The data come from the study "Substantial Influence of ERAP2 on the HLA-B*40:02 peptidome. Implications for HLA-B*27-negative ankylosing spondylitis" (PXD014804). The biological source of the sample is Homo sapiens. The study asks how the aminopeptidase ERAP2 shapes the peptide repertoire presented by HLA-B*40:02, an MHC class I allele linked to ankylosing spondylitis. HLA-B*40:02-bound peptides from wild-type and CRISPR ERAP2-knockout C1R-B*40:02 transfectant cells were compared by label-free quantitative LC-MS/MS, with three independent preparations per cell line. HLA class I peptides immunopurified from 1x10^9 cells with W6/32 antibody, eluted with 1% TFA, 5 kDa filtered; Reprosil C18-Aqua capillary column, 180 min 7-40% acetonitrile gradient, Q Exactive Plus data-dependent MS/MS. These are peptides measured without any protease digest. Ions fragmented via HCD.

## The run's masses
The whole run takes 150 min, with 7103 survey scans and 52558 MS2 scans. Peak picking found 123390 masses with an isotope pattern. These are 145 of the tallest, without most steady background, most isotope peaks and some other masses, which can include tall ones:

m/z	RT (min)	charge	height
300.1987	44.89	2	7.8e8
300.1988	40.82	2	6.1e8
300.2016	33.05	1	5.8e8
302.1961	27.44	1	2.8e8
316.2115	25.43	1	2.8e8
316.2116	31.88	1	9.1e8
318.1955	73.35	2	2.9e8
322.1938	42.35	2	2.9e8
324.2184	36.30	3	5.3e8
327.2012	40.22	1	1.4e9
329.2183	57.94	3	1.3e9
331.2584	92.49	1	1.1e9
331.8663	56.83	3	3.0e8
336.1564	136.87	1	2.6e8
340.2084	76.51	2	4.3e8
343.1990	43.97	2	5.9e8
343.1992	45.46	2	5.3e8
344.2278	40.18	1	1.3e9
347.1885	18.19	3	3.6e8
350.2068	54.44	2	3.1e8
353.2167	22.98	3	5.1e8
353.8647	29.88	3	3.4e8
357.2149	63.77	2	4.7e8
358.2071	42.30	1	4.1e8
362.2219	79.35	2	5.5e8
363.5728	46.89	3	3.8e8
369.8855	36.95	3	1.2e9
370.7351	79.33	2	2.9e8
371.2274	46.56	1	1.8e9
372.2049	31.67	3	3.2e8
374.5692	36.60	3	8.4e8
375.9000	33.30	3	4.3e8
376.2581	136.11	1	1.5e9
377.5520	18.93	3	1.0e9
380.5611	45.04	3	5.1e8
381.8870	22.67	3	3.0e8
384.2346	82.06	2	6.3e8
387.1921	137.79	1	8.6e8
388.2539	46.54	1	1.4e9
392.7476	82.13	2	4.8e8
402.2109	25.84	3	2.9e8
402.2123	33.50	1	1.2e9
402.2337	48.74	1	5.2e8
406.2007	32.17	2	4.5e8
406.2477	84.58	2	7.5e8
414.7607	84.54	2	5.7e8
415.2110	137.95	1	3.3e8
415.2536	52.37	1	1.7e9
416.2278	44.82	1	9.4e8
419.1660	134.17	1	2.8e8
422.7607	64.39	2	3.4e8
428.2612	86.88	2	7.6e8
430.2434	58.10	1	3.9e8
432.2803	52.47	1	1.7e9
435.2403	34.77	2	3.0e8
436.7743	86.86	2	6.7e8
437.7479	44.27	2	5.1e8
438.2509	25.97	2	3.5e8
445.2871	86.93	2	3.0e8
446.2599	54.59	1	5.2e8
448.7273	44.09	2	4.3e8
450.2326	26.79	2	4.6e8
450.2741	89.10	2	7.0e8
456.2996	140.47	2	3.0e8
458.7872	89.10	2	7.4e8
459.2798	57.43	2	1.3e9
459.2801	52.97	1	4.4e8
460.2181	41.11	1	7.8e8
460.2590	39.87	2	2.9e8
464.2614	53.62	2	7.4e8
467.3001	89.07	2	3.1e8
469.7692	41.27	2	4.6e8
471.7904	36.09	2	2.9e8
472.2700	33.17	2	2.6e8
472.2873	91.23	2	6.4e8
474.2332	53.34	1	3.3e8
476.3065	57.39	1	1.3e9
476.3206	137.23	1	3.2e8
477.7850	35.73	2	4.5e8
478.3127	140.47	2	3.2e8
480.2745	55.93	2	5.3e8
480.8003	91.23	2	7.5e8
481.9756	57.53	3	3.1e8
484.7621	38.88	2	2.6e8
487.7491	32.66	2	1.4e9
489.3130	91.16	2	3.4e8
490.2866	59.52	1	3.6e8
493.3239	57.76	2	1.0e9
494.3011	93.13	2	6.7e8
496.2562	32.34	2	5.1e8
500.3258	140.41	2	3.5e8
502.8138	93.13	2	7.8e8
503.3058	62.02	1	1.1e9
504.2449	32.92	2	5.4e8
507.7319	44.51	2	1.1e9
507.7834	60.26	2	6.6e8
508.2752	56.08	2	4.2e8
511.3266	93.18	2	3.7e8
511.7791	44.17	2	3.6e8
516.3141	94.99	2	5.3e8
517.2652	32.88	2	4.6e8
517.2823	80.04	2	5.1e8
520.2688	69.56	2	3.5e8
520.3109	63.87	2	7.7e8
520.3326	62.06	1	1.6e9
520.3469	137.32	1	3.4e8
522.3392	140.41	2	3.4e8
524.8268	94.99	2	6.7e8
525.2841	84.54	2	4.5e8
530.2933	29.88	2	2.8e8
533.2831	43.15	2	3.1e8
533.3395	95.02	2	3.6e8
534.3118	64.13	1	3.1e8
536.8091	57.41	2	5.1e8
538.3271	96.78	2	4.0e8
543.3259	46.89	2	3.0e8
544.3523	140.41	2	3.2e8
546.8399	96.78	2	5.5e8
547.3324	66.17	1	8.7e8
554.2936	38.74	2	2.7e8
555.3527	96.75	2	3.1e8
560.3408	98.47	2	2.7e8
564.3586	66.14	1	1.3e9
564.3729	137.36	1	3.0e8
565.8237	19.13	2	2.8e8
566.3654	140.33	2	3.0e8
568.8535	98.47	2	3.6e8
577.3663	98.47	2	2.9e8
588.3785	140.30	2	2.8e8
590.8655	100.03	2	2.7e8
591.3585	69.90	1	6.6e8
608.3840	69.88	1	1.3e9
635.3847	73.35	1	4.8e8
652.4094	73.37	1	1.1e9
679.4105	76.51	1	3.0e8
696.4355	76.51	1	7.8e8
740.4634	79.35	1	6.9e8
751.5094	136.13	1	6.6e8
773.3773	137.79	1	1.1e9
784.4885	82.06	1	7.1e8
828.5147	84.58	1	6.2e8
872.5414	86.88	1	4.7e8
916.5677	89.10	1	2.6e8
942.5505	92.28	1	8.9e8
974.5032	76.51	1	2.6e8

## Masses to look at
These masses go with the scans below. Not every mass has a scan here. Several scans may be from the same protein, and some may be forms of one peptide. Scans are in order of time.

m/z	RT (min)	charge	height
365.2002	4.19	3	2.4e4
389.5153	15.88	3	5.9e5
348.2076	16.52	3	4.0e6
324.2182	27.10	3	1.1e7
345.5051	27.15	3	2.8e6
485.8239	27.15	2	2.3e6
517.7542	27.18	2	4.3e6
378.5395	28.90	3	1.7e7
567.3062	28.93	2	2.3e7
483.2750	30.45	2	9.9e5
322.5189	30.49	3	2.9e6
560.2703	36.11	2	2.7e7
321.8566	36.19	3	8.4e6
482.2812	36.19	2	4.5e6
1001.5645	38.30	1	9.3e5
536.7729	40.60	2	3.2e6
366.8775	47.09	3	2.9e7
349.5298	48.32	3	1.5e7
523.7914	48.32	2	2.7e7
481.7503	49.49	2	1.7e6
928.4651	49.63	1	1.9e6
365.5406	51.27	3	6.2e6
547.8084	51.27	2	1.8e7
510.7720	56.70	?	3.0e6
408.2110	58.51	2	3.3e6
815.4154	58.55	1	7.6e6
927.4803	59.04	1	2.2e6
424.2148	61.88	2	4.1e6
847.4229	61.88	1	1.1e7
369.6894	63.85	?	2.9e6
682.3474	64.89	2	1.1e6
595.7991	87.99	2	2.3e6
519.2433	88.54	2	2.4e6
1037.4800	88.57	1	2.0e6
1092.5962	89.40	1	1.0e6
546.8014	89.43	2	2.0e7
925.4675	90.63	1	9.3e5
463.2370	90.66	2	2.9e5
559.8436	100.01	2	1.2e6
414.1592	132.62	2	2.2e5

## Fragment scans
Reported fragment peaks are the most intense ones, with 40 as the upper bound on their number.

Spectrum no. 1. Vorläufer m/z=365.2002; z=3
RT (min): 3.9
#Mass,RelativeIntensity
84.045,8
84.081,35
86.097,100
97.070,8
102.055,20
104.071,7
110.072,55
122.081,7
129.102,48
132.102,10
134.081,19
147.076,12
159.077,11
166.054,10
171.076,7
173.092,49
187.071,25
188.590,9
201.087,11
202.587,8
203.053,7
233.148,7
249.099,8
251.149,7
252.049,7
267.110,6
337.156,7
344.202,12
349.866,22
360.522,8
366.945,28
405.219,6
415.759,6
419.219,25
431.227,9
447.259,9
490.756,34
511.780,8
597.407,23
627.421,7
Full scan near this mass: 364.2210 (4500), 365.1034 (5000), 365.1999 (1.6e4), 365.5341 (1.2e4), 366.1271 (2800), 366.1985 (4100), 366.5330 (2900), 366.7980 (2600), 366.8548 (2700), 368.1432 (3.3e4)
Peaks accounted for: none made
Proposed sequence: none found

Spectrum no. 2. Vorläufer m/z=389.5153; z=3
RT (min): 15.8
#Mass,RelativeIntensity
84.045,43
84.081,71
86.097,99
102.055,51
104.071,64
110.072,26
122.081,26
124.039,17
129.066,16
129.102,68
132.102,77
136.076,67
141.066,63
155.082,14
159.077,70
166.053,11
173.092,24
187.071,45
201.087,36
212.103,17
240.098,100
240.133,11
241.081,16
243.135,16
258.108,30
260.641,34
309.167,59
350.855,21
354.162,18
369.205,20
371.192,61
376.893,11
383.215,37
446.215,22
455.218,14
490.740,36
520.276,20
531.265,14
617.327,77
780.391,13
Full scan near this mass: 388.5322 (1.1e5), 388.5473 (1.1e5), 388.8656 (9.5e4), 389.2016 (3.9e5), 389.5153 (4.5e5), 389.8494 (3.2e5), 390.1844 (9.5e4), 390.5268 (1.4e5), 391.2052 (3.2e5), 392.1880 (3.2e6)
Peaks accounted for: 383.215 y3; 520.276 y4; 260.641 y4 2+; 617.327 y5; 309.167 y5 2+; 780.391 y6; 455.218 y7 2+; 490.740 y8 2+; 187.071 b2; 258.108 b3; 446.215 y7-H2O 2+; 240.098 b3-H2O; 159.077 a2; 173.092 EA-CO internal; 201.087 EA internal; 84.045 E-H2O immonium; 102.055 E immonium; 110.072 H immonium; 136.076 Y immonium
Proposed sequence: GEAEYPHHRA (prob. 99%)
Source protein: Protein Jade-3 (JADE3, Q92613)

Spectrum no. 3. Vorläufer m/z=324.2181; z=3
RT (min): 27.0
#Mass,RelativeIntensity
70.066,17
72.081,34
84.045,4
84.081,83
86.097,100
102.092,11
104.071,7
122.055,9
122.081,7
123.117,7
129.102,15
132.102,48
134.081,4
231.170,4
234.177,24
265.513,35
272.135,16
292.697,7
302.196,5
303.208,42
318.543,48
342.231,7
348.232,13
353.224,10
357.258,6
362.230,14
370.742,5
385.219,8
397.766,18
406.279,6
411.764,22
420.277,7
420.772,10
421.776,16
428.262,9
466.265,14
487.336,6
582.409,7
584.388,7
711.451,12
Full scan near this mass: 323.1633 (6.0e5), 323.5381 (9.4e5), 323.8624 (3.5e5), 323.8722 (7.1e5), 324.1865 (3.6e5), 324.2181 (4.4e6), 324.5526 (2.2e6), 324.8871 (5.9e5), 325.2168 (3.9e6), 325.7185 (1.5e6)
Peaks accounted for: 132.102 y1; 231.170 y2; 357.258 y6 2+; 421.776 y7 2+; 370.742 b6 2+; 420.277 b7 2+; 362.230 b6-NH3 2+; 411.764 b7-NH3 2+; 318.543 p-NH3 3+; 385.219 EVR internal; 72.081 V immonium; 84.045 E-H2O immonium; 84.081 K-NH3 immonium; 86.097 L/I immonium
Proposed sequence: KEVRKVVL (prob. 98%)
Source protein: KRR1 small subunit processome component homolog (KRR1, Q13601)

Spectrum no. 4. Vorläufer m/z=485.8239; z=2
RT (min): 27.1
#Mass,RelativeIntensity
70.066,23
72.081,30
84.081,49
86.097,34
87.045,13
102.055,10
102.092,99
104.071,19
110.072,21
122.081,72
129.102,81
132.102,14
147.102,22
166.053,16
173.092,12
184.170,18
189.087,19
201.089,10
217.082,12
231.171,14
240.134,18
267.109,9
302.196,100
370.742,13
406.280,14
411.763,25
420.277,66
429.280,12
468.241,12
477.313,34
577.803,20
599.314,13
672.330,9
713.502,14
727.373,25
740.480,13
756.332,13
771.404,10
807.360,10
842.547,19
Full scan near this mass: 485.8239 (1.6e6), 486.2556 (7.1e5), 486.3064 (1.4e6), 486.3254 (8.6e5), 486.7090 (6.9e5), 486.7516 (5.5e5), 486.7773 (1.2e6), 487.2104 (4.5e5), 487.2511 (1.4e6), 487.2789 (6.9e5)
The same neutral mass as scan 3, in a different charge state and at about the same time. Recurring here: that scan's b6 2+, b7 2+, y1 and y2.
Peaks accounted for: 132.102 y1; 231.171 y2; 713.502 y6; 842.547 y7; 740.480 b6; 370.742 b6 2+; 420.277 b7 2+; 240.134 b2-H2O; 411.763 b7-NH3 2+; 477.313 p-NH3 2+; 72.081 V immonium; 84.081 K-NH3 immonium; 86.097 L/I immonium; 102.055 E immonium
Proposed sequence: KEVRKVVL (prob. 99%)
Source protein: KRR1 small subunit processome component homolog (KRR1, Q13601)

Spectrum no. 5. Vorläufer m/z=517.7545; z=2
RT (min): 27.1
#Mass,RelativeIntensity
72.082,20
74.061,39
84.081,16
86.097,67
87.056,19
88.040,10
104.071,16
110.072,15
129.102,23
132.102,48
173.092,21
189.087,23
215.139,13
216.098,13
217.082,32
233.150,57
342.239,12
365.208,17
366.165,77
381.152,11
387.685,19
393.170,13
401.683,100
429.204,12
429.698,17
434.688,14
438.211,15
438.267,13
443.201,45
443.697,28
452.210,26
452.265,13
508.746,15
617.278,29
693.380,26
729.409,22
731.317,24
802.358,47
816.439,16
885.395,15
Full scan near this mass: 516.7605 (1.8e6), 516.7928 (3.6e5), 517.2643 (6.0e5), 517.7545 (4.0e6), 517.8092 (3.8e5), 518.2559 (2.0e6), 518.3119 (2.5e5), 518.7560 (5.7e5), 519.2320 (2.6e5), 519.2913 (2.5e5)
Peaks accounted for: 132.102 y1; 233.150 y2; 381.152 b3; 617.278 b5; 731.317 b6; 366.165 b6 2+; 802.358 b7; 401.683 b7 2+; 452.210 b8 2+; 215.139 y2-H2O; 393.170 b7-NH3 2+; 885.395 b8-H2O; 443.201 b8-H2O 2+; 443.697 b8-NH3 2+; 87.056 a1; 216.098 a2; 508.746 p-H2O 2+; 173.092 AT internal; 72.082 V immonium; 74.061 T immonium; 86.097 L/I immonium; 110.072 H immonium
Proposed sequence: NEHHVNATL (prob. 95%)
Source protein: KRR1 small subunit processome component homolog (KRR1, Q13601)

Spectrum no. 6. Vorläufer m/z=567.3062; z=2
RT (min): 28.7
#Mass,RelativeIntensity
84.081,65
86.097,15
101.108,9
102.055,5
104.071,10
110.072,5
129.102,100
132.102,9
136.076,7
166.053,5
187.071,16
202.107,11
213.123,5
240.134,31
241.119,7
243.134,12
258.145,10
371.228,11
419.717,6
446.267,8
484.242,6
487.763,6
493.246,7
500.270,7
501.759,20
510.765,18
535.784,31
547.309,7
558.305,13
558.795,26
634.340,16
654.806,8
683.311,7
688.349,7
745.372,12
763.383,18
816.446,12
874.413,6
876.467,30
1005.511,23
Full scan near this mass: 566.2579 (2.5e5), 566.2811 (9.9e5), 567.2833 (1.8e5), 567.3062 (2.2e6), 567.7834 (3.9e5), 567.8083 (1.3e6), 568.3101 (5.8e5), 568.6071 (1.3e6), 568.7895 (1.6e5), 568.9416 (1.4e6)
Peaks accounted for: 132.102 y1; 547.309 y5; 634.340 y6; 763.383 y7; 876.467 y8; 1005.511 y9; 258.145 b2; 371.228 b3; 500.270 b4; 688.349 b6; 816.446 b7; 501.759 b9 2+; 243.134 y2-H2O; 745.372 y7-H2O; 240.134 b2-H2O; 241.119 b2-NH3; 493.246 b9-NH3 2+; 101.108 a1; 558.305 p-H2O 2+; 558.795 p-NH3 2+; 187.071 GE internal; 84.081 K-NH3 immonium; 86.097 L/I immonium; 102.055 E immonium
Proposed sequence: KEIESTKGEL (prob. 99%)
Source protein: Protein Spindly (SPDL1, Q96EA4)

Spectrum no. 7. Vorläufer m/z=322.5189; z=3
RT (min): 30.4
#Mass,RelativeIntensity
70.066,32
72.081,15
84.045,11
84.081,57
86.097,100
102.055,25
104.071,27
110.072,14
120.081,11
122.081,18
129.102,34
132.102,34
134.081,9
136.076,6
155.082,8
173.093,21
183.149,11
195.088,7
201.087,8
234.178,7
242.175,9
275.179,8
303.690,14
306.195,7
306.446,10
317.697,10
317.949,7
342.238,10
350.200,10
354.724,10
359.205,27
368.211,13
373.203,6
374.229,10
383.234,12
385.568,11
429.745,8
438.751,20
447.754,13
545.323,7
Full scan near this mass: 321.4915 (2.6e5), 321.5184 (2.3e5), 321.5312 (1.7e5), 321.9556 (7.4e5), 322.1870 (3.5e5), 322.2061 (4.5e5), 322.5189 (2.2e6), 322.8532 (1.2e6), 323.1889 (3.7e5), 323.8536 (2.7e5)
Peaks accounted for: 132.102 y1; 342.238 y3; 354.724 y6 2+; 383.234 y7 2+; 447.754 y8 2+; 201.087 b2; 374.229 y7-H2O 2+; 438.751 y8-H2O 2+; 173.093 a2; 195.088 GH internal; 70.066 P immonium; 84.045 E-H2O immonium; 84.081 K-NH3 immonium; 86.097 L/I immonium; 102.055 E immonium; 110.072 H immonium
Proposed sequence: AEGHTKPIL (prob. 99%)
Source protein: Kinesin-like protein KIF21B (KIF21B, O75037)

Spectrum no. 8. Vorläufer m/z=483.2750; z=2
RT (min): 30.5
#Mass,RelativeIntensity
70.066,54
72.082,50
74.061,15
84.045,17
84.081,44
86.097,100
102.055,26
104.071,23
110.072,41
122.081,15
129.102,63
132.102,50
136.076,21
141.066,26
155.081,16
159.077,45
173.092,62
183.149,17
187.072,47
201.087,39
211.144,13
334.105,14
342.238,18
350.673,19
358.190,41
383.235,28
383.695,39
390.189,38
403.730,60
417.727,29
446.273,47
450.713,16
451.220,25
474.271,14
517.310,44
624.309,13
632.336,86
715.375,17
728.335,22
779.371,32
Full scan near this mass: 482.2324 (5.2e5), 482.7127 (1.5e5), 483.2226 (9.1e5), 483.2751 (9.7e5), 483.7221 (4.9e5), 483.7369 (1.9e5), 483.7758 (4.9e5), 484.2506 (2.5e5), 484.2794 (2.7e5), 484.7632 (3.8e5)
Same neutral mass as scan 7, in a different charge state and at about the same time. Shared peaks include scan 7's b2, y1, y3 and y7 2+.
Peaks accounted for: 132.102 y1; 342.238 y3; 383.235 y7 2+; 201.087 b2; 624.309 b6; 417.727 b8 2+; 173.092 a2; 474.271 p-H2O 2+; 70.066 P immonium; 74.061 T immonium; 84.045 E-H2O immonium; 84.081 K-NH3 immonium; 86.097 L/I immonium; 102.055 E immonium; 110.072 H immonium
Proposed sequence: AEGHTKPIL (prob. 60%) or TAHGEKPII (prob. 30%)
Source protein: Kinesin-like protein KIF21B (KIF21B, O75037), if the peptide is right

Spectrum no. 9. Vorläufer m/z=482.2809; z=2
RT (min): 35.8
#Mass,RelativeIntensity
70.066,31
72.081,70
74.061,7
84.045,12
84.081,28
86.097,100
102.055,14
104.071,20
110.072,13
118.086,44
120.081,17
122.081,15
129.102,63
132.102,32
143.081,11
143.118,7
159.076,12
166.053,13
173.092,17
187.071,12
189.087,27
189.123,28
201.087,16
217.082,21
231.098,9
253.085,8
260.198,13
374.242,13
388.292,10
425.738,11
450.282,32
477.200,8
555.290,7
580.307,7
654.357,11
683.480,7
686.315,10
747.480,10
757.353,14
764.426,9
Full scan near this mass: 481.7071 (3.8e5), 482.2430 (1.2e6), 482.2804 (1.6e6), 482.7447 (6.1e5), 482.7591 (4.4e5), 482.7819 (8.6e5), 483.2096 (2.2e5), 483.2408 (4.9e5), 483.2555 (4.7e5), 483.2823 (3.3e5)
Peaks accounted for: 132.102 y1; 260.198 y2; 388.292 y3; 747.480 y6; 374.242 y6 2+; 217.082 b2; 477.200 b4; 683.480 y6-CH4SO; 189.087 a2; 450.282 p-CH4SO 2+; 72.081 V immonium; 84.045 E-H2O immonium; 84.081 K-NH3 immonium; 86.097 L/I immonium; 102.055 E immonium
Proposed sequence: SEM[Oxidation]LVKKL (prob. 99%)
Source protein: Kinesin light chain 2 (KLC2, Q9H0B6)

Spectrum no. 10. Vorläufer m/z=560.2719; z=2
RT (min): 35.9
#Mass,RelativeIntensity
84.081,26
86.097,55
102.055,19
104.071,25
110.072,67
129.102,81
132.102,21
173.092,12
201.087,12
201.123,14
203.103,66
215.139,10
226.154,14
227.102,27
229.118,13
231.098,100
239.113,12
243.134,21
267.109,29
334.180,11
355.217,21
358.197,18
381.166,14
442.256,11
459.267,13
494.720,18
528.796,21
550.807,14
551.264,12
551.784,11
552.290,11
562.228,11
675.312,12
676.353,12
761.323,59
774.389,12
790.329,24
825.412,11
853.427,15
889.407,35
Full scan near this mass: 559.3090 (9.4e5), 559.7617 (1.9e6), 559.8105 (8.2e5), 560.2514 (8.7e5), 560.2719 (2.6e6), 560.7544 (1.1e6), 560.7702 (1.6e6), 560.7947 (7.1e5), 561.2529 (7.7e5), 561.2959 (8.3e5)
Peaks accounted for: 132.102 y1; 853.427 y7; 267.109 b2; 494.720 b8 2+; 243.134 y2-H2O; 239.113 a2; 551.264 p-H2O 2+; 84.081 K-NH3 immonium; 86.097 L/I immonium; 102.055 E immonium; 110.072 H immonium
Proposed sequence: HEFSKTEEL (prob. 90%)
Source protein: X-linked retinitis pigmentosa GTPase regulator (RPGR, Q92834)

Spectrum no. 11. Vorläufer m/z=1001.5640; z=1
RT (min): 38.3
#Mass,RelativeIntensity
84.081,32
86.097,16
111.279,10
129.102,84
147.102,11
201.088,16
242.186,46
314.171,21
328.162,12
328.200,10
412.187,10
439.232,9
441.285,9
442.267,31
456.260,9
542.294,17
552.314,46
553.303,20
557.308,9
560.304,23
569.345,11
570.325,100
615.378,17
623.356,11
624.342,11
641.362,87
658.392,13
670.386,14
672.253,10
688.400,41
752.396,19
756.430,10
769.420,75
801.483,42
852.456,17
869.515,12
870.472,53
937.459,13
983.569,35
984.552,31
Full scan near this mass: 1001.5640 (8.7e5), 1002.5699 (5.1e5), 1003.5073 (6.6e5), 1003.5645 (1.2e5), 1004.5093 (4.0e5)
Peaks accounted for: 560.304 y5; 688.400 y6; 801.483 y7; 201.088 b2; 314.171 b3; 442.267 b4; 570.325 b5; 641.362 b6; 769.420 b7; 870.472 b8; 542.294 y5-H2O; 670.386 y6-H2O; 552.314 b5-H2O; 553.303 b5-NH3; 623.356 b6-H2O; 624.342 b6-NH3; 752.396 b7-NH3; 852.456 b8-H2O; 242.186 LK internal; 328.162 QAQ internal; 328.200 KQA internal; 441.285 LKQA internal; 456.260 KQAQ internal; 84.081 K-NH3 immonium; 86.097 L/I immonium
Proposed sequence: AELKQAQTL (prob. 99%)
Source protein: COMM domain-containing protein 4 (COMMD4, Q9H0A8)

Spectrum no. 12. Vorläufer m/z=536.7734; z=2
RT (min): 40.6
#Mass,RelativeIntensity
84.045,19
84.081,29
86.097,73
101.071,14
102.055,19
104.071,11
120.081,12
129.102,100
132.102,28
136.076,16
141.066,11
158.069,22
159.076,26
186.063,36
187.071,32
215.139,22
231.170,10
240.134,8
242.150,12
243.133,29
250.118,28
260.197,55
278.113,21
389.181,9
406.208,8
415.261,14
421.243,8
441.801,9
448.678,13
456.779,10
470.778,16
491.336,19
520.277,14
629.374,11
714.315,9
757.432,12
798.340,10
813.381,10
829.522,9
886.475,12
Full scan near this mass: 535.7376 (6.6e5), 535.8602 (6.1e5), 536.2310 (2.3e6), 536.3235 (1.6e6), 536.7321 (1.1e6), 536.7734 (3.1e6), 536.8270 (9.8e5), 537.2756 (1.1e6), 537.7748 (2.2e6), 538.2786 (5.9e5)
Peaks accounted for: 132.102 y1; 629.374 y5; 757.432 y6; 886.475 y7; 187.071 b2; 714.315 b6; 813.381 b7; 242.150 y2-H2O; 243.133 y2-NH3; 159.076 a2; 84.045 E-H2O immonium; 86.097 L/I immonium; 101.071 Q immonium; 102.055 E immonium
Proposed sequence: GEEQNRVQL (prob. 99%)
Source protein: HEAT repeat-containing protein 5B (HEATR5B, Q9P2D3)

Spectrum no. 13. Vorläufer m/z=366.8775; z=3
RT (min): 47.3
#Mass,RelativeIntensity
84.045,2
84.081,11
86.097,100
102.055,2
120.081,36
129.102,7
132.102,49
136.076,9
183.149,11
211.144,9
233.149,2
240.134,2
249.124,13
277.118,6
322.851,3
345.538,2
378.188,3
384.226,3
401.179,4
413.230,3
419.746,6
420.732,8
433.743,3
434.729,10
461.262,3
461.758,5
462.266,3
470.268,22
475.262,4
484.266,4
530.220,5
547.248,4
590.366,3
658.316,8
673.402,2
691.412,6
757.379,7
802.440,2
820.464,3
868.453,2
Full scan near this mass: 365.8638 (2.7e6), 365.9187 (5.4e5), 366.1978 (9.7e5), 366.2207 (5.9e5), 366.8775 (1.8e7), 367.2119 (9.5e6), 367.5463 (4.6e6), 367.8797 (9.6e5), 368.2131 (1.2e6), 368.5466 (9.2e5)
Peaks accounted for: 132.102 y1; 401.179 b3; 530.220 b4; 658.316 b5; 378.188 b6 2+; 868.453 b7; 434.729 b7 2+; 484.266 b8 2+; 475.262 b8-H2O 2+; 183.149 PL-CO internal; 211.144 PL internal; 84.045 E-H2O immonium; 84.081 K-NH3 immonium; 86.097 L/I immonium; 102.055 E immonium
Proposed sequence: REDEKPLVL (prob. 99%)
Source protein: Probable N-acetyltransferase 14 (NAT14, Q8WUY8)

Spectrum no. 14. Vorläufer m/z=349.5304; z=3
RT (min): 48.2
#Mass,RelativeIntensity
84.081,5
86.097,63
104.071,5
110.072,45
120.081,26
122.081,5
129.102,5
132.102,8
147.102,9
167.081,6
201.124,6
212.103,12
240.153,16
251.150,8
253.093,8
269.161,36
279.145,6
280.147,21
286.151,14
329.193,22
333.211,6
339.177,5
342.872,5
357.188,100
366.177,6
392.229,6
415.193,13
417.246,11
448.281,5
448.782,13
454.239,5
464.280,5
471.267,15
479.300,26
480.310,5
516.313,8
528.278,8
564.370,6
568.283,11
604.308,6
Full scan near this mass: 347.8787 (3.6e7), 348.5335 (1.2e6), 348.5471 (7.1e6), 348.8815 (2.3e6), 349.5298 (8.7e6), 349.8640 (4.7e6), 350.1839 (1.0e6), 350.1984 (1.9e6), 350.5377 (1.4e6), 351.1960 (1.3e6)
Peaks accounted for: 132.102 y1; 269.161 y2; 479.300 y4; 240.153 y4 2+; 286.151 b2; 357.188 b3; 454.239 b4; 568.283 b5; 251.150 y2-H2O; 339.177 b3-H2O; 329.193 a3; 212.103 PN internal; 86.097 L/I immonium; 110.072 H immonium
Proposed sequence: REAPNPIHL (prob. 99%)
Source protein: Eukaryotic translation initiation factor 3 subunit F (EIF3F, O00303)

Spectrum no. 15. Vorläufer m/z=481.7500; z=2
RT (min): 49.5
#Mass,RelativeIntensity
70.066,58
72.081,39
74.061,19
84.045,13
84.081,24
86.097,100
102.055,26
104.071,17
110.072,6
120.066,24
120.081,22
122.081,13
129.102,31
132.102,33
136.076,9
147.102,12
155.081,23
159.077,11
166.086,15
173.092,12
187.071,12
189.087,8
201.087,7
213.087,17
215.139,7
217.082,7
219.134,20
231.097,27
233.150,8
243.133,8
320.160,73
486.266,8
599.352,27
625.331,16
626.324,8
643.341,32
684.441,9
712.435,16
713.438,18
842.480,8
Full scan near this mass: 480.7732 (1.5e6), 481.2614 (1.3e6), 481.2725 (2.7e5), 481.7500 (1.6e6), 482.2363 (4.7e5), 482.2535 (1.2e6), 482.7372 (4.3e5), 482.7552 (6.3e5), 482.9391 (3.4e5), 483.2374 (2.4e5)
Peaks accounted for: 166.086 y1; 320.160 y3; 643.341 b6; 625.331 b6-H2O; 626.324 b6-NH3; 70.066 P immonium; 72.081 V immonium; 74.061 T immonium; 84.045 E-H2O immonium; 84.081 K-NH3 immonium; 102.055 E immonium; 120.081 F immonium
Proposed sequence: KEQGTVPGF (prob. 90%)
Source protein: E3 ubiquitin-protein ligase listerin (LTN1, O94822)

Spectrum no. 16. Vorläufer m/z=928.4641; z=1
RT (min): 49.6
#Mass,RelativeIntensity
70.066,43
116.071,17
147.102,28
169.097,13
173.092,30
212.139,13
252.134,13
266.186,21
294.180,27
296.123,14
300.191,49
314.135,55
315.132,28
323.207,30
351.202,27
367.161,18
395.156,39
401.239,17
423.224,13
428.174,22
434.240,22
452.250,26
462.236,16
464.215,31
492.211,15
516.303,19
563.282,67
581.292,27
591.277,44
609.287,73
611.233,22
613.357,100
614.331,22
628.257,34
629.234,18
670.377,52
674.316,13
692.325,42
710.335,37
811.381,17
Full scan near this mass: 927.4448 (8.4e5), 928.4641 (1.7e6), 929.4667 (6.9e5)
Peaks accounted for: 516.303 y5; 613.357 y6; 670.377 y7; 609.287 b6; 710.335 b7; 811.381 b8; 401.239 y4-H2O; 395.156 b4-H2O; 492.211 b5-H2O; 591.277 b6-H2O; 692.325 b7-H2O; 581.292 a6; 252.134 GPP internal; 294.180 PPV internal; 351.202 GPPV internal; 70.066 P immonium
Proposed sequence: EEGPPVTTV (prob. 99%)
Source protein: Pyruvate dehydrogenase E1 component subunit alpha, somatic form, mitochondrial (PDHA1, P08559) (or a close relative)

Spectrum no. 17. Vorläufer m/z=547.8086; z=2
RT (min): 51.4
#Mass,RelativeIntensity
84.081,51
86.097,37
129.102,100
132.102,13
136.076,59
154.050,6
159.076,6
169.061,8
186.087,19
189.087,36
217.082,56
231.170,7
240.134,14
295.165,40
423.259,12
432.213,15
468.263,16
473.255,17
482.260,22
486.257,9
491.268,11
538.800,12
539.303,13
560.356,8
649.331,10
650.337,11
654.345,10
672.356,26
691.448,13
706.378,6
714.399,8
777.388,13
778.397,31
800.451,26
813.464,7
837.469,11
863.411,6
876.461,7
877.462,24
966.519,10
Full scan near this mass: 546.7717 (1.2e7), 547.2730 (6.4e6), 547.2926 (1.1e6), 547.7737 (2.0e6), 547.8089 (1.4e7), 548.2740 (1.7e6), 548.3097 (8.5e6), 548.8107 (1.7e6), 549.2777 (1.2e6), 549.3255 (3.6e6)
Peaks accounted for: 132.102 y1; 295.165 y2; 423.259 y3; 837.469 y7; 966.519 y8; 486.257 b4; 672.356 b6; 800.451 b7; 482.260 b8 2+; 706.378 y6-H2O; 240.134 b2-H2O; 654.345 b6-H2O; 473.255 b8-H2O 2+; 538.800 p-H2O 2+; 539.303 p-NH3 2+; 84.081 K-NH3 immonium; 86.097 L/I immonium; 136.076 Y immonium
Proposed sequence: KEIDSVKYL (prob. 99%)
Source protein: Ras-related C3 botulinum toxin substrate 2 (RAC2, P15153)

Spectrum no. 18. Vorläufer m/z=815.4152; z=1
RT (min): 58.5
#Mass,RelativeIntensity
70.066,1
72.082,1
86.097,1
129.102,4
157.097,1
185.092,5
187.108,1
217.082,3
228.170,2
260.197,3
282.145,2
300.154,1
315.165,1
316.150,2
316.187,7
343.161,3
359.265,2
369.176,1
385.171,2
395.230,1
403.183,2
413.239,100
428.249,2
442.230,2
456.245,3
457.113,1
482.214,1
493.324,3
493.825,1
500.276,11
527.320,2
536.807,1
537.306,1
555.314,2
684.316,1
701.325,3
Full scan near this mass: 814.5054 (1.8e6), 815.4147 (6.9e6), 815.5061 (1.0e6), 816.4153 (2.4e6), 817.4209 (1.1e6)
Peaks accounted for: 316.187 y3; 413.239 y4; 500.276 y5; 217.082 b2; 316.150 b3; 403.183 b4; 684.316 b7; 395.230 y4-H2O; 385.171 b4-H2O; 157.097 SP-CO internal; 185.092 SP internal; 187.108 VS internal; 282.145 SPP internal; 369.176 SPPS internal; 70.066 P immonium; 72.082 V immonium; 86.097 L/I immonium
Proposed sequence: SEVSPPSL (prob. 98%)
Source protein: Serine/threonine-protein kinase 10 (STK10, O94804)

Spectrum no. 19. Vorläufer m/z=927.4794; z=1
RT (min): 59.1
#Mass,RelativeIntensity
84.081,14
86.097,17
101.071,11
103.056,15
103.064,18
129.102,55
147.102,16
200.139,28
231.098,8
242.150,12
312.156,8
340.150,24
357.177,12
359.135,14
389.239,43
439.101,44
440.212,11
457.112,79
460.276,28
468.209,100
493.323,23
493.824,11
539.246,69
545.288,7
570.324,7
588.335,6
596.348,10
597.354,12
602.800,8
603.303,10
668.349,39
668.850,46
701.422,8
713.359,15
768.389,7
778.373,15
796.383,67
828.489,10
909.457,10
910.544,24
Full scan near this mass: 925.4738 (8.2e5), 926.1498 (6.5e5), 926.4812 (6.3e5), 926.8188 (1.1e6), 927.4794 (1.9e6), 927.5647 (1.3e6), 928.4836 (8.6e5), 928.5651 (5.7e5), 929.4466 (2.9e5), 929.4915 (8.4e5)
Peaks accounted for: 389.239 y3; 460.276 y4; 588.335 y5; 701.422 y6; 340.150 b3; 468.209 b4; 539.246 b5; 796.383 b7; 570.324 y5-H2O; 778.373 b7-H2O; 312.156 a3; 440.212 a4; 768.389 a7; 200.139 AK internal; 242.150 LQ internal; 357.177 DLQ internal; 84.081 K-NH3 immonium; 86.097 L/I immonium; 101.071 Q immonium
Proposed sequence: [Gln->pyro-Glu]-QDLQAKEL (prob. 99%)
Source protein: GPI ethanolamine phosphate transferase 3, catalytic subunit (PIGO, Q8TEQ8)

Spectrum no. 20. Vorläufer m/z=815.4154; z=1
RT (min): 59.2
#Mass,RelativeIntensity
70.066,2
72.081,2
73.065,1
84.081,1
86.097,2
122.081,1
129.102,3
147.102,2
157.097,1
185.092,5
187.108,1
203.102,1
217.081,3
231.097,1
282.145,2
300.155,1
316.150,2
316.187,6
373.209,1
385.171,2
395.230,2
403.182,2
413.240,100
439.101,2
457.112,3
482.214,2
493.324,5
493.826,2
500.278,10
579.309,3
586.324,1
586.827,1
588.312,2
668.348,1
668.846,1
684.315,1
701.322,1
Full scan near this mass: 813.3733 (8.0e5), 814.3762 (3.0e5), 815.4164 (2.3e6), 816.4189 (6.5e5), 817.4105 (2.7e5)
Same precursor as scan 18. The peaks in common include scan 18's b2, b3, b4, b7, y3 and y4.
Peaks accounted for: 316.187 y3; 413.240 y4; 217.081 b2; 316.150 b3; 403.182 b4; 684.315 b7; 395.230 y4-H2O; 385.171 b4-H2O; 157.097 SP-CO internal; 185.092 SP internal; 187.108 VS internal; 282.145 SPP internal; 70.066 P immonium; 72.081 V immonium; 86.097 L/I immonium
Proposed sequence: SEVSPPSL (prob. 98%)
Source protein: Serine/threonine-protein kinase 10 (STK10, O94804)

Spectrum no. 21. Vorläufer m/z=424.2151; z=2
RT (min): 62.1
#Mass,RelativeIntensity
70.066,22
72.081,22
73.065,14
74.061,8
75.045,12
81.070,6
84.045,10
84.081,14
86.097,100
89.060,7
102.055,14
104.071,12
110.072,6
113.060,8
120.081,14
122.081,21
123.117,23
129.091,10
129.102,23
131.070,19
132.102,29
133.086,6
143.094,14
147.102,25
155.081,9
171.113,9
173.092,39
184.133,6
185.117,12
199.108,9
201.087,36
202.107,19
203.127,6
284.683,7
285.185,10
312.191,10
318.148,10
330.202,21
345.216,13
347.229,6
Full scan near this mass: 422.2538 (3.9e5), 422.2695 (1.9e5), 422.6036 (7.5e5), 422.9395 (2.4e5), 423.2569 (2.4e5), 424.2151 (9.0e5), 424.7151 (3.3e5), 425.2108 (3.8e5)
Peaks accounted for: 132.102 y1; 330.202 y3; 201.087 b2; 312.191 y3-H2O; 173.092 a2; 318.148 LGM[Oxidation] internal; 70.066 P immonium; 74.061 T immonium; 84.045 E-H2O immonium; 86.097 L/I immonium; 102.055 E immonium
Proposed sequence: AELGM[Oxidation]PTL (prob. 90%)
Source protein: Protein Jade-3 (JADE3, Q92613)

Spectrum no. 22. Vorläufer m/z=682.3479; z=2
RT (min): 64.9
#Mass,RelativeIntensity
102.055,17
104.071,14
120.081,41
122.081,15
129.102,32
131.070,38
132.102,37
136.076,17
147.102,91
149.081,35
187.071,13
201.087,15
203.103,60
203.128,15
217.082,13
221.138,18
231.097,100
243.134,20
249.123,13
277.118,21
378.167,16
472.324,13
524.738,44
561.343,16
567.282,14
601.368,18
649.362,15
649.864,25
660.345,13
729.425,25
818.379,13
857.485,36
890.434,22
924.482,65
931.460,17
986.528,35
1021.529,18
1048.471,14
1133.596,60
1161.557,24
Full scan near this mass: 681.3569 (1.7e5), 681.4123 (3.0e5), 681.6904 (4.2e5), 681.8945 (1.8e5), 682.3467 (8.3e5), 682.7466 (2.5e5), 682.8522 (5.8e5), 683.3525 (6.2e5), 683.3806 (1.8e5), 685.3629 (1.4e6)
Peaks accounted for: 472.324 y4; 601.368 y5; 729.425 y6; 857.485 y7; 986.528 y8; 1133.596 y9; 231.097 b2; 378.167 b3; 1048.471 b8; 524.738 b8 2+; 1161.557 b9; 203.103 a2; 249.123 EF-CO internal; 277.118 EF internal; 102.055 E immonium; 120.081 F immonium
Proposed sequence: TEFEQQERLLA (prob. 99%)
Source protein: Protein Spindly (SPDL1, Q96EA4)

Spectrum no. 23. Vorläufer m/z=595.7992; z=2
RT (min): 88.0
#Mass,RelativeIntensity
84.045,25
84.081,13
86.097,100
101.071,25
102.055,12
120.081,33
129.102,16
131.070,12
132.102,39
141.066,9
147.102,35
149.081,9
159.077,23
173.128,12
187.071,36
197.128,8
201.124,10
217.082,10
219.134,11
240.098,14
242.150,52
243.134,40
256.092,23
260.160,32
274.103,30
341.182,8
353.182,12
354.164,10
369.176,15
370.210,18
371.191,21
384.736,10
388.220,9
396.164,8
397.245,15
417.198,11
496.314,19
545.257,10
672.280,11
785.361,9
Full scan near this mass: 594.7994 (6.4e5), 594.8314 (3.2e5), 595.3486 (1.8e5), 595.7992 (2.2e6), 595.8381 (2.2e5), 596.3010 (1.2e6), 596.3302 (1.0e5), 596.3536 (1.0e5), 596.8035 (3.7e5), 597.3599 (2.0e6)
Peaks accounted for: 132.102 y1; 260.160 y2; 388.220 y3; 187.071 b2; 274.103 b3; 242.150 y2-H2O; 243.134 y2-NH3; 370.210 y3-H2O; 371.191 y3-NH3; 256.092 b3-H2O; 369.176 b4-H2O; 672.280 b7-H2O; 785.361 b8-H2O; 159.077 a2; 173.128 SL-CO internal; 201.124 SL internal; 217.082 ES internal; 417.198 ESLS internal; 84.045 E-H2O immonium; 86.097 L/I immonium; 101.071 Q immonium; 102.055 E immonium
Proposed sequence: GESLSSELQQL (prob. 99%)
Source protein: COMM domain-containing protein 4 (COMMD4, Q9H0A8)

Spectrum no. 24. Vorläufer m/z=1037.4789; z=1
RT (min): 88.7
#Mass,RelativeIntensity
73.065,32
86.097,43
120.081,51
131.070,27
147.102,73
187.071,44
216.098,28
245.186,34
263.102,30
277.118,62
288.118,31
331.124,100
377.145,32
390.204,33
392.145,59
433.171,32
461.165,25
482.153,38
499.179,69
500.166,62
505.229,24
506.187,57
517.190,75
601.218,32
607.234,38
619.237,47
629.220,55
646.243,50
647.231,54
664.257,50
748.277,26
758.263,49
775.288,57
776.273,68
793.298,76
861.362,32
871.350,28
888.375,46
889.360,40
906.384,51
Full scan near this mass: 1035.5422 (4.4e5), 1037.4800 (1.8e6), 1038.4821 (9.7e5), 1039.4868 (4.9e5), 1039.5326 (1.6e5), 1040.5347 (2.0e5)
Peaks accounted for: 245.186 y2; 187.071 b2; 288.118 b3; 517.190 b5; 664.257 b6; 793.298 b7; 906.384 b8; 499.179 b5-H2O; 500.166 b5-NH3; 646.243 b6-H2O; 647.231 b6-NH3; 775.288 b7-H2O; 776.273 b7-NH3; 888.375 b8-H2O; 889.360 b8-NH3; 216.098 TN internal; 263.102 DF internal; 277.118 FE internal; 331.124 TND internal; 377.145 NDF internal; 390.204 FEL internal; 392.145 DFE internal; 505.229 DFEL internal; 506.187 NDFE internal; 86.097 L/I immonium; 120.081 F immonium
Proposed sequence: GETNDFELL (prob. 99%)
Source protein: Putative RRN3-like protein RRN3P2 (RRN3P2, A6NIE6) (or a close relative)

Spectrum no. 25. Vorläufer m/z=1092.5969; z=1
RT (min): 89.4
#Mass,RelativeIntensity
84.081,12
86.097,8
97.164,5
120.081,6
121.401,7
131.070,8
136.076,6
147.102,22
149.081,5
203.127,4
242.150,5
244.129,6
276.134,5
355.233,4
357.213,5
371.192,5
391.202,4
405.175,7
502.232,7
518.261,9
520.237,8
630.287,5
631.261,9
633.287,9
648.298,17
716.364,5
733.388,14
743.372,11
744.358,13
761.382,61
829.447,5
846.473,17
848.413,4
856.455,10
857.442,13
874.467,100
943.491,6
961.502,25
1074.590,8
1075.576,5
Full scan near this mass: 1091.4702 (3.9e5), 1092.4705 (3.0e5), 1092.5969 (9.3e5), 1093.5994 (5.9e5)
Peaks accounted for: 244.129 b2; 391.202 b3; 520.237 b4; 648.298 b5; 761.382 b6; 874.467 b7; 961.502 b8; 502.232 b4-H2O; 630.287 b5-H2O; 743.372 b6-H2O; 744.358 b6-NH3; 856.455 b7-H2O; 857.442 b7-NH3; 943.491 b8-H2O; 733.388 a6; 846.473 a7; 1074.590 p-H2O; 1075.576 p-NH3; 242.150 QL internal; 355.233 QLI internal; 371.192 EQL internal; 405.175 FEQ internal; 518.261 FEQL internal; 84.081 K-NH3 immonium; 86.097 L/I immonium; 120.081 F immonium
Proposed sequence: KDFEQLISI (prob. 99%)
Source protein: Putative RRN3-like protein RRN3P2 (RRN3P2, A6NIE6) (or a close relative)

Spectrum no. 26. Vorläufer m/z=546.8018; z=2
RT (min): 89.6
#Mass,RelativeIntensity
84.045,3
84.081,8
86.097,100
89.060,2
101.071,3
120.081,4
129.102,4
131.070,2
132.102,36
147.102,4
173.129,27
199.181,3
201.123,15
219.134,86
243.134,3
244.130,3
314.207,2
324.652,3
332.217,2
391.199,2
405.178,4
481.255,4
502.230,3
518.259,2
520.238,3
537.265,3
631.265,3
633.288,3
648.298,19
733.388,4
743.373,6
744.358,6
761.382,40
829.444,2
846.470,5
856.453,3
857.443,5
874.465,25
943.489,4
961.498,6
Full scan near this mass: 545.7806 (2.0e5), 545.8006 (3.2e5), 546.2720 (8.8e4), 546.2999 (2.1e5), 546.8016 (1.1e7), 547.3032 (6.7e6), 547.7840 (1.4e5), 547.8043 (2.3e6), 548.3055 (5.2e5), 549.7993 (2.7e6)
Same neutral mass as scan 25, in a different charge state and at about the same time. Recurring here: scan 25's b2, b3, b4, b5, b6, b7 and b8.
Peaks accounted for: 132.102 y1; 219.134 y2; 332.217 y3; 244.130 b2; 391.199 b3; 520.238 b4; 648.298 b5; 324.652 b5 2+; 761.382 b6; 874.465 b7; 961.498 b8; 481.255 b8 2+; 201.123 y2-H2O; 314.207 y3-H2O; 502.230 b4-H2O; 743.373 b6-H2O; 744.358 b6-NH3; 856.453 b7-H2O; 857.443 b7-NH3; 943.489 b8-H2O; 733.388 a6; 846.470 a7; 405.178 FEQ internal; 518.259 FEQL internal; 84.045 E-H2O immonium; 84.081 K-NH3 immonium; 86.097 L/I immonium; 101.071 Q immonium; 120.081 F immonium
Proposed sequence: KDFEQLISI (prob. 99%)
Source protein: Putative RRN3-like protein RRN3P2 (RRN3P2, A6NIE6) (or a close relative)

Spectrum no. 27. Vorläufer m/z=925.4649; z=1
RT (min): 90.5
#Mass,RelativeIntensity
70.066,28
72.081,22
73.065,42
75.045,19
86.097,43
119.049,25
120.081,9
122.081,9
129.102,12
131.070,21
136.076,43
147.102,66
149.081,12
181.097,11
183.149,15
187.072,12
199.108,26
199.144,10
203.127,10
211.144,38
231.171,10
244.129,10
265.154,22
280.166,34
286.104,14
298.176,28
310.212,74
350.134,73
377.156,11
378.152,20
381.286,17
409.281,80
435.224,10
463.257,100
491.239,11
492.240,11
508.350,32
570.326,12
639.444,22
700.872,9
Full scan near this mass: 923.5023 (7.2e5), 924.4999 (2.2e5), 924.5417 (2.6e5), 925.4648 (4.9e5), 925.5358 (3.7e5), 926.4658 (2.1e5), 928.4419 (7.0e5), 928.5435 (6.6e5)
Peaks accounted for: 265.154 y2; 463.257 y4; 187.072 b2; 350.134 b3; 280.166 PTV-H2O internal; 298.176 PTV internal; 70.066 P immonium; 72.081 V immonium; 86.097 L/I immonium; 120.081 F immonium; 136.076 Y immonium
Proposed sequence: GEYIPTVF (prob. 98%)
Source protein: Ras-related C3 botulinum toxin substrate 2 (RAC2, P15153) (or a close relative)

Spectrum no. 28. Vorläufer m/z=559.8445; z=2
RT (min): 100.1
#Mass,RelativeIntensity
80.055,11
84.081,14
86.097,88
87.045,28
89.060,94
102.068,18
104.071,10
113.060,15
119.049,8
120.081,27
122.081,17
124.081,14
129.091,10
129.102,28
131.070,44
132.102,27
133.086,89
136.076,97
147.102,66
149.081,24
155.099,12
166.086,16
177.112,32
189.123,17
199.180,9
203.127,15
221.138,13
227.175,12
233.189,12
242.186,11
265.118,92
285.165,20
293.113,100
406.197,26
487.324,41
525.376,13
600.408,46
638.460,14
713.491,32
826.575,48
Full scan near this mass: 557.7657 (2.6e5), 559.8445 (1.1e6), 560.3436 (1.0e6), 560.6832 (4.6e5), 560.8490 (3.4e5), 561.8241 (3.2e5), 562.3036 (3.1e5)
Peaks accounted for: 132.102 y1; 189.123 y2; 487.324 y5; 600.408 y6; 713.491 y7; 826.575 y8; 293.113 b2; 406.197 b3; 265.118 a2; 199.180 LL-CO internal; 227.175 LL internal; 242.186 IK internal; 84.081 K-NH3 immonium; 86.097 L/I immonium; 136.076 Y immonium
Proposed sequence: YELLIKGLGL (prob. 99%)
Source protein: Alpha-methylacyl-CoA racemase (AMACR, Q9UHK6)

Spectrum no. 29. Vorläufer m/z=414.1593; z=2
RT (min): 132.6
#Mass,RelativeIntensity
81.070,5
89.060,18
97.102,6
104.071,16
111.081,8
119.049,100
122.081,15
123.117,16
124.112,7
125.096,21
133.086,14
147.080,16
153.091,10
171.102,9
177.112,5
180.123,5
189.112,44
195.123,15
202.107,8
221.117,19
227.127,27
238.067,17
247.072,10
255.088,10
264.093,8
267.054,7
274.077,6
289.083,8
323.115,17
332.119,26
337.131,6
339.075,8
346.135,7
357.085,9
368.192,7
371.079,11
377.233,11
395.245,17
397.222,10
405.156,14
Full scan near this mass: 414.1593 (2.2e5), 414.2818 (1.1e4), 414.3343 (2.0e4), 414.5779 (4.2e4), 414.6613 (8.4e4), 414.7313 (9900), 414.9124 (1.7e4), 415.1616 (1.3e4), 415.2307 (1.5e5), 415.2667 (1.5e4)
Peaks accounted for: none made
Proposed sequence: unidentified

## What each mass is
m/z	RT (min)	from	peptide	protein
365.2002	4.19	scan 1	unlabelled	-
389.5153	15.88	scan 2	GEAEYPHHRA	JADE3
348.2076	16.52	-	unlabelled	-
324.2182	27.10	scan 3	KEVRKVVL	KRR1
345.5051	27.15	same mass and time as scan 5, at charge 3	NEHHVNATL	KRR1
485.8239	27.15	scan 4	KEVRKVVL	KRR1
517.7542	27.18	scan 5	NEHHVNATL	KRR1
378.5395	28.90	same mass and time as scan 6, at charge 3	KEIESTKGEL	SPDL1
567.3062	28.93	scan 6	KEIESTKGEL	SPDL1
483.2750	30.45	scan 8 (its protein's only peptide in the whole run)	AEGHTKPIL (uncertain)	KIF21B, if the peptide is right (rests on one peptide)
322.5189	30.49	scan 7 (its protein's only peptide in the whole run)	AEGHTKPIL	KIF21B (rests on one peptide)
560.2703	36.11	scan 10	HEFSKTEEL	RPGR
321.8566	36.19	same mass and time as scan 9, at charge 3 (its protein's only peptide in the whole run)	SEM[Oxidation]LVKKL	KLC2 (rests on one peptide)
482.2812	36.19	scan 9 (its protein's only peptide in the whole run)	SEM[Oxidation]LVKKL	KLC2 (rests on one peptide)
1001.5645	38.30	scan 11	AELKQAQTL	COMMD4
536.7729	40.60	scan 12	GEEQNRVQL	HEATR5B
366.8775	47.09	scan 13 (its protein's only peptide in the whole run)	REDEKPLVL	NAT14 (rests on one peptide)
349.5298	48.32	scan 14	REAPNPIHL	EIF3F
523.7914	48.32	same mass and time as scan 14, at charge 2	REAPNPIHL	EIF3F
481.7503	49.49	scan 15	KEQGTVPGF	LTN1
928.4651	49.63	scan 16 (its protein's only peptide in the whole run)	EEGPPVTTV	PDHA1 (or a close relative) (rests on one peptide)
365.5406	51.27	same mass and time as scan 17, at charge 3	KEIDSVKYL	RAC2
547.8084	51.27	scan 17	KEIDSVKYL	RAC2
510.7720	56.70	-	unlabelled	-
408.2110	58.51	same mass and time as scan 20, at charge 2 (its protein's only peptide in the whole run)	SEVSPPSL	STK10 (rests on one peptide)
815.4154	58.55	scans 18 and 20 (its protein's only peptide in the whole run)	SEVSPPSL	STK10 (rests on one peptide)
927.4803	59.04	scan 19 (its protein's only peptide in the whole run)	[Gln->pyro-Glu]-QDLQAKEL	PIGO (rests on one peptide)
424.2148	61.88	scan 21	AELGM[Oxidation]PTL	JADE3
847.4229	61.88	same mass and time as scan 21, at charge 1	AELGM[Oxidation]PTL	JADE3
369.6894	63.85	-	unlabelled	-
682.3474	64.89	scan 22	TEFEQQERLLA	SPDL1
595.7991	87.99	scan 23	GESLSSELQQL	COMMD4
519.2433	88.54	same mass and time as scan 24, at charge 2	GETNDFELL	RRN3P2 (or a close relative)
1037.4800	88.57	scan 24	GETNDFELL	RRN3P2 (or a close relative)
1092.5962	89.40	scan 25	KDFEQLISI	RRN3P2 (or a close relative)
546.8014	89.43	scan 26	KDFEQLISI	RRN3P2 (or a close relative)
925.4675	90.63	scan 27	GEYIPTVF	RAC2 (or a close relative)
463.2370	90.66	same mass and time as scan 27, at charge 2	GEYIPTVF	RAC2 (or a close relative)
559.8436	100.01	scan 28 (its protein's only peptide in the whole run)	YELLIKGLGL	AMACR (rests on one peptide)
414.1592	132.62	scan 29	unlabelled	-

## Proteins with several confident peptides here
- Scans 2 and 21: 2 peptides of Protein Jade-3 (JADE3, Q92613). These scans cover residues 373-382 and 418-425 of its 823 residues.
- Scans 3, 4 and 5: 2 peptides of KRR1 small subunit processome component homolog (KRR1, Q13601). These scans cover residues 84-92 and 200-207 of its 381 residues.
- Scans 6 and 22: 2 peptides of Protein Spindly (SPDL1, Q96EA4). These scans cover residues 311-321 and 380-389 of its 605 residues.
- Scans 11 and 23: 2 peptides of COMM domain-containing protein 4 (COMMD4, Q9H0A8). These scans cover residues 86-96 and 186-194 of its 199 residues.
- Scans 17 and 27: 2 peptides of Ras-related C3 botulinum toxin substrate 2 (RAC2, P15153). These scans cover residues 30-37 and 147-155 of its 192 residues. 1 of the peptides could also come from a close relative.
- Scans 24, 25 and 26: 2 peptides of Putative RRN3-like protein RRN3P2 (RRN3P2, A6NIE6). These scans cover residues 66-74 and 104-112 of its 340 residues. Each could also come from a close relative.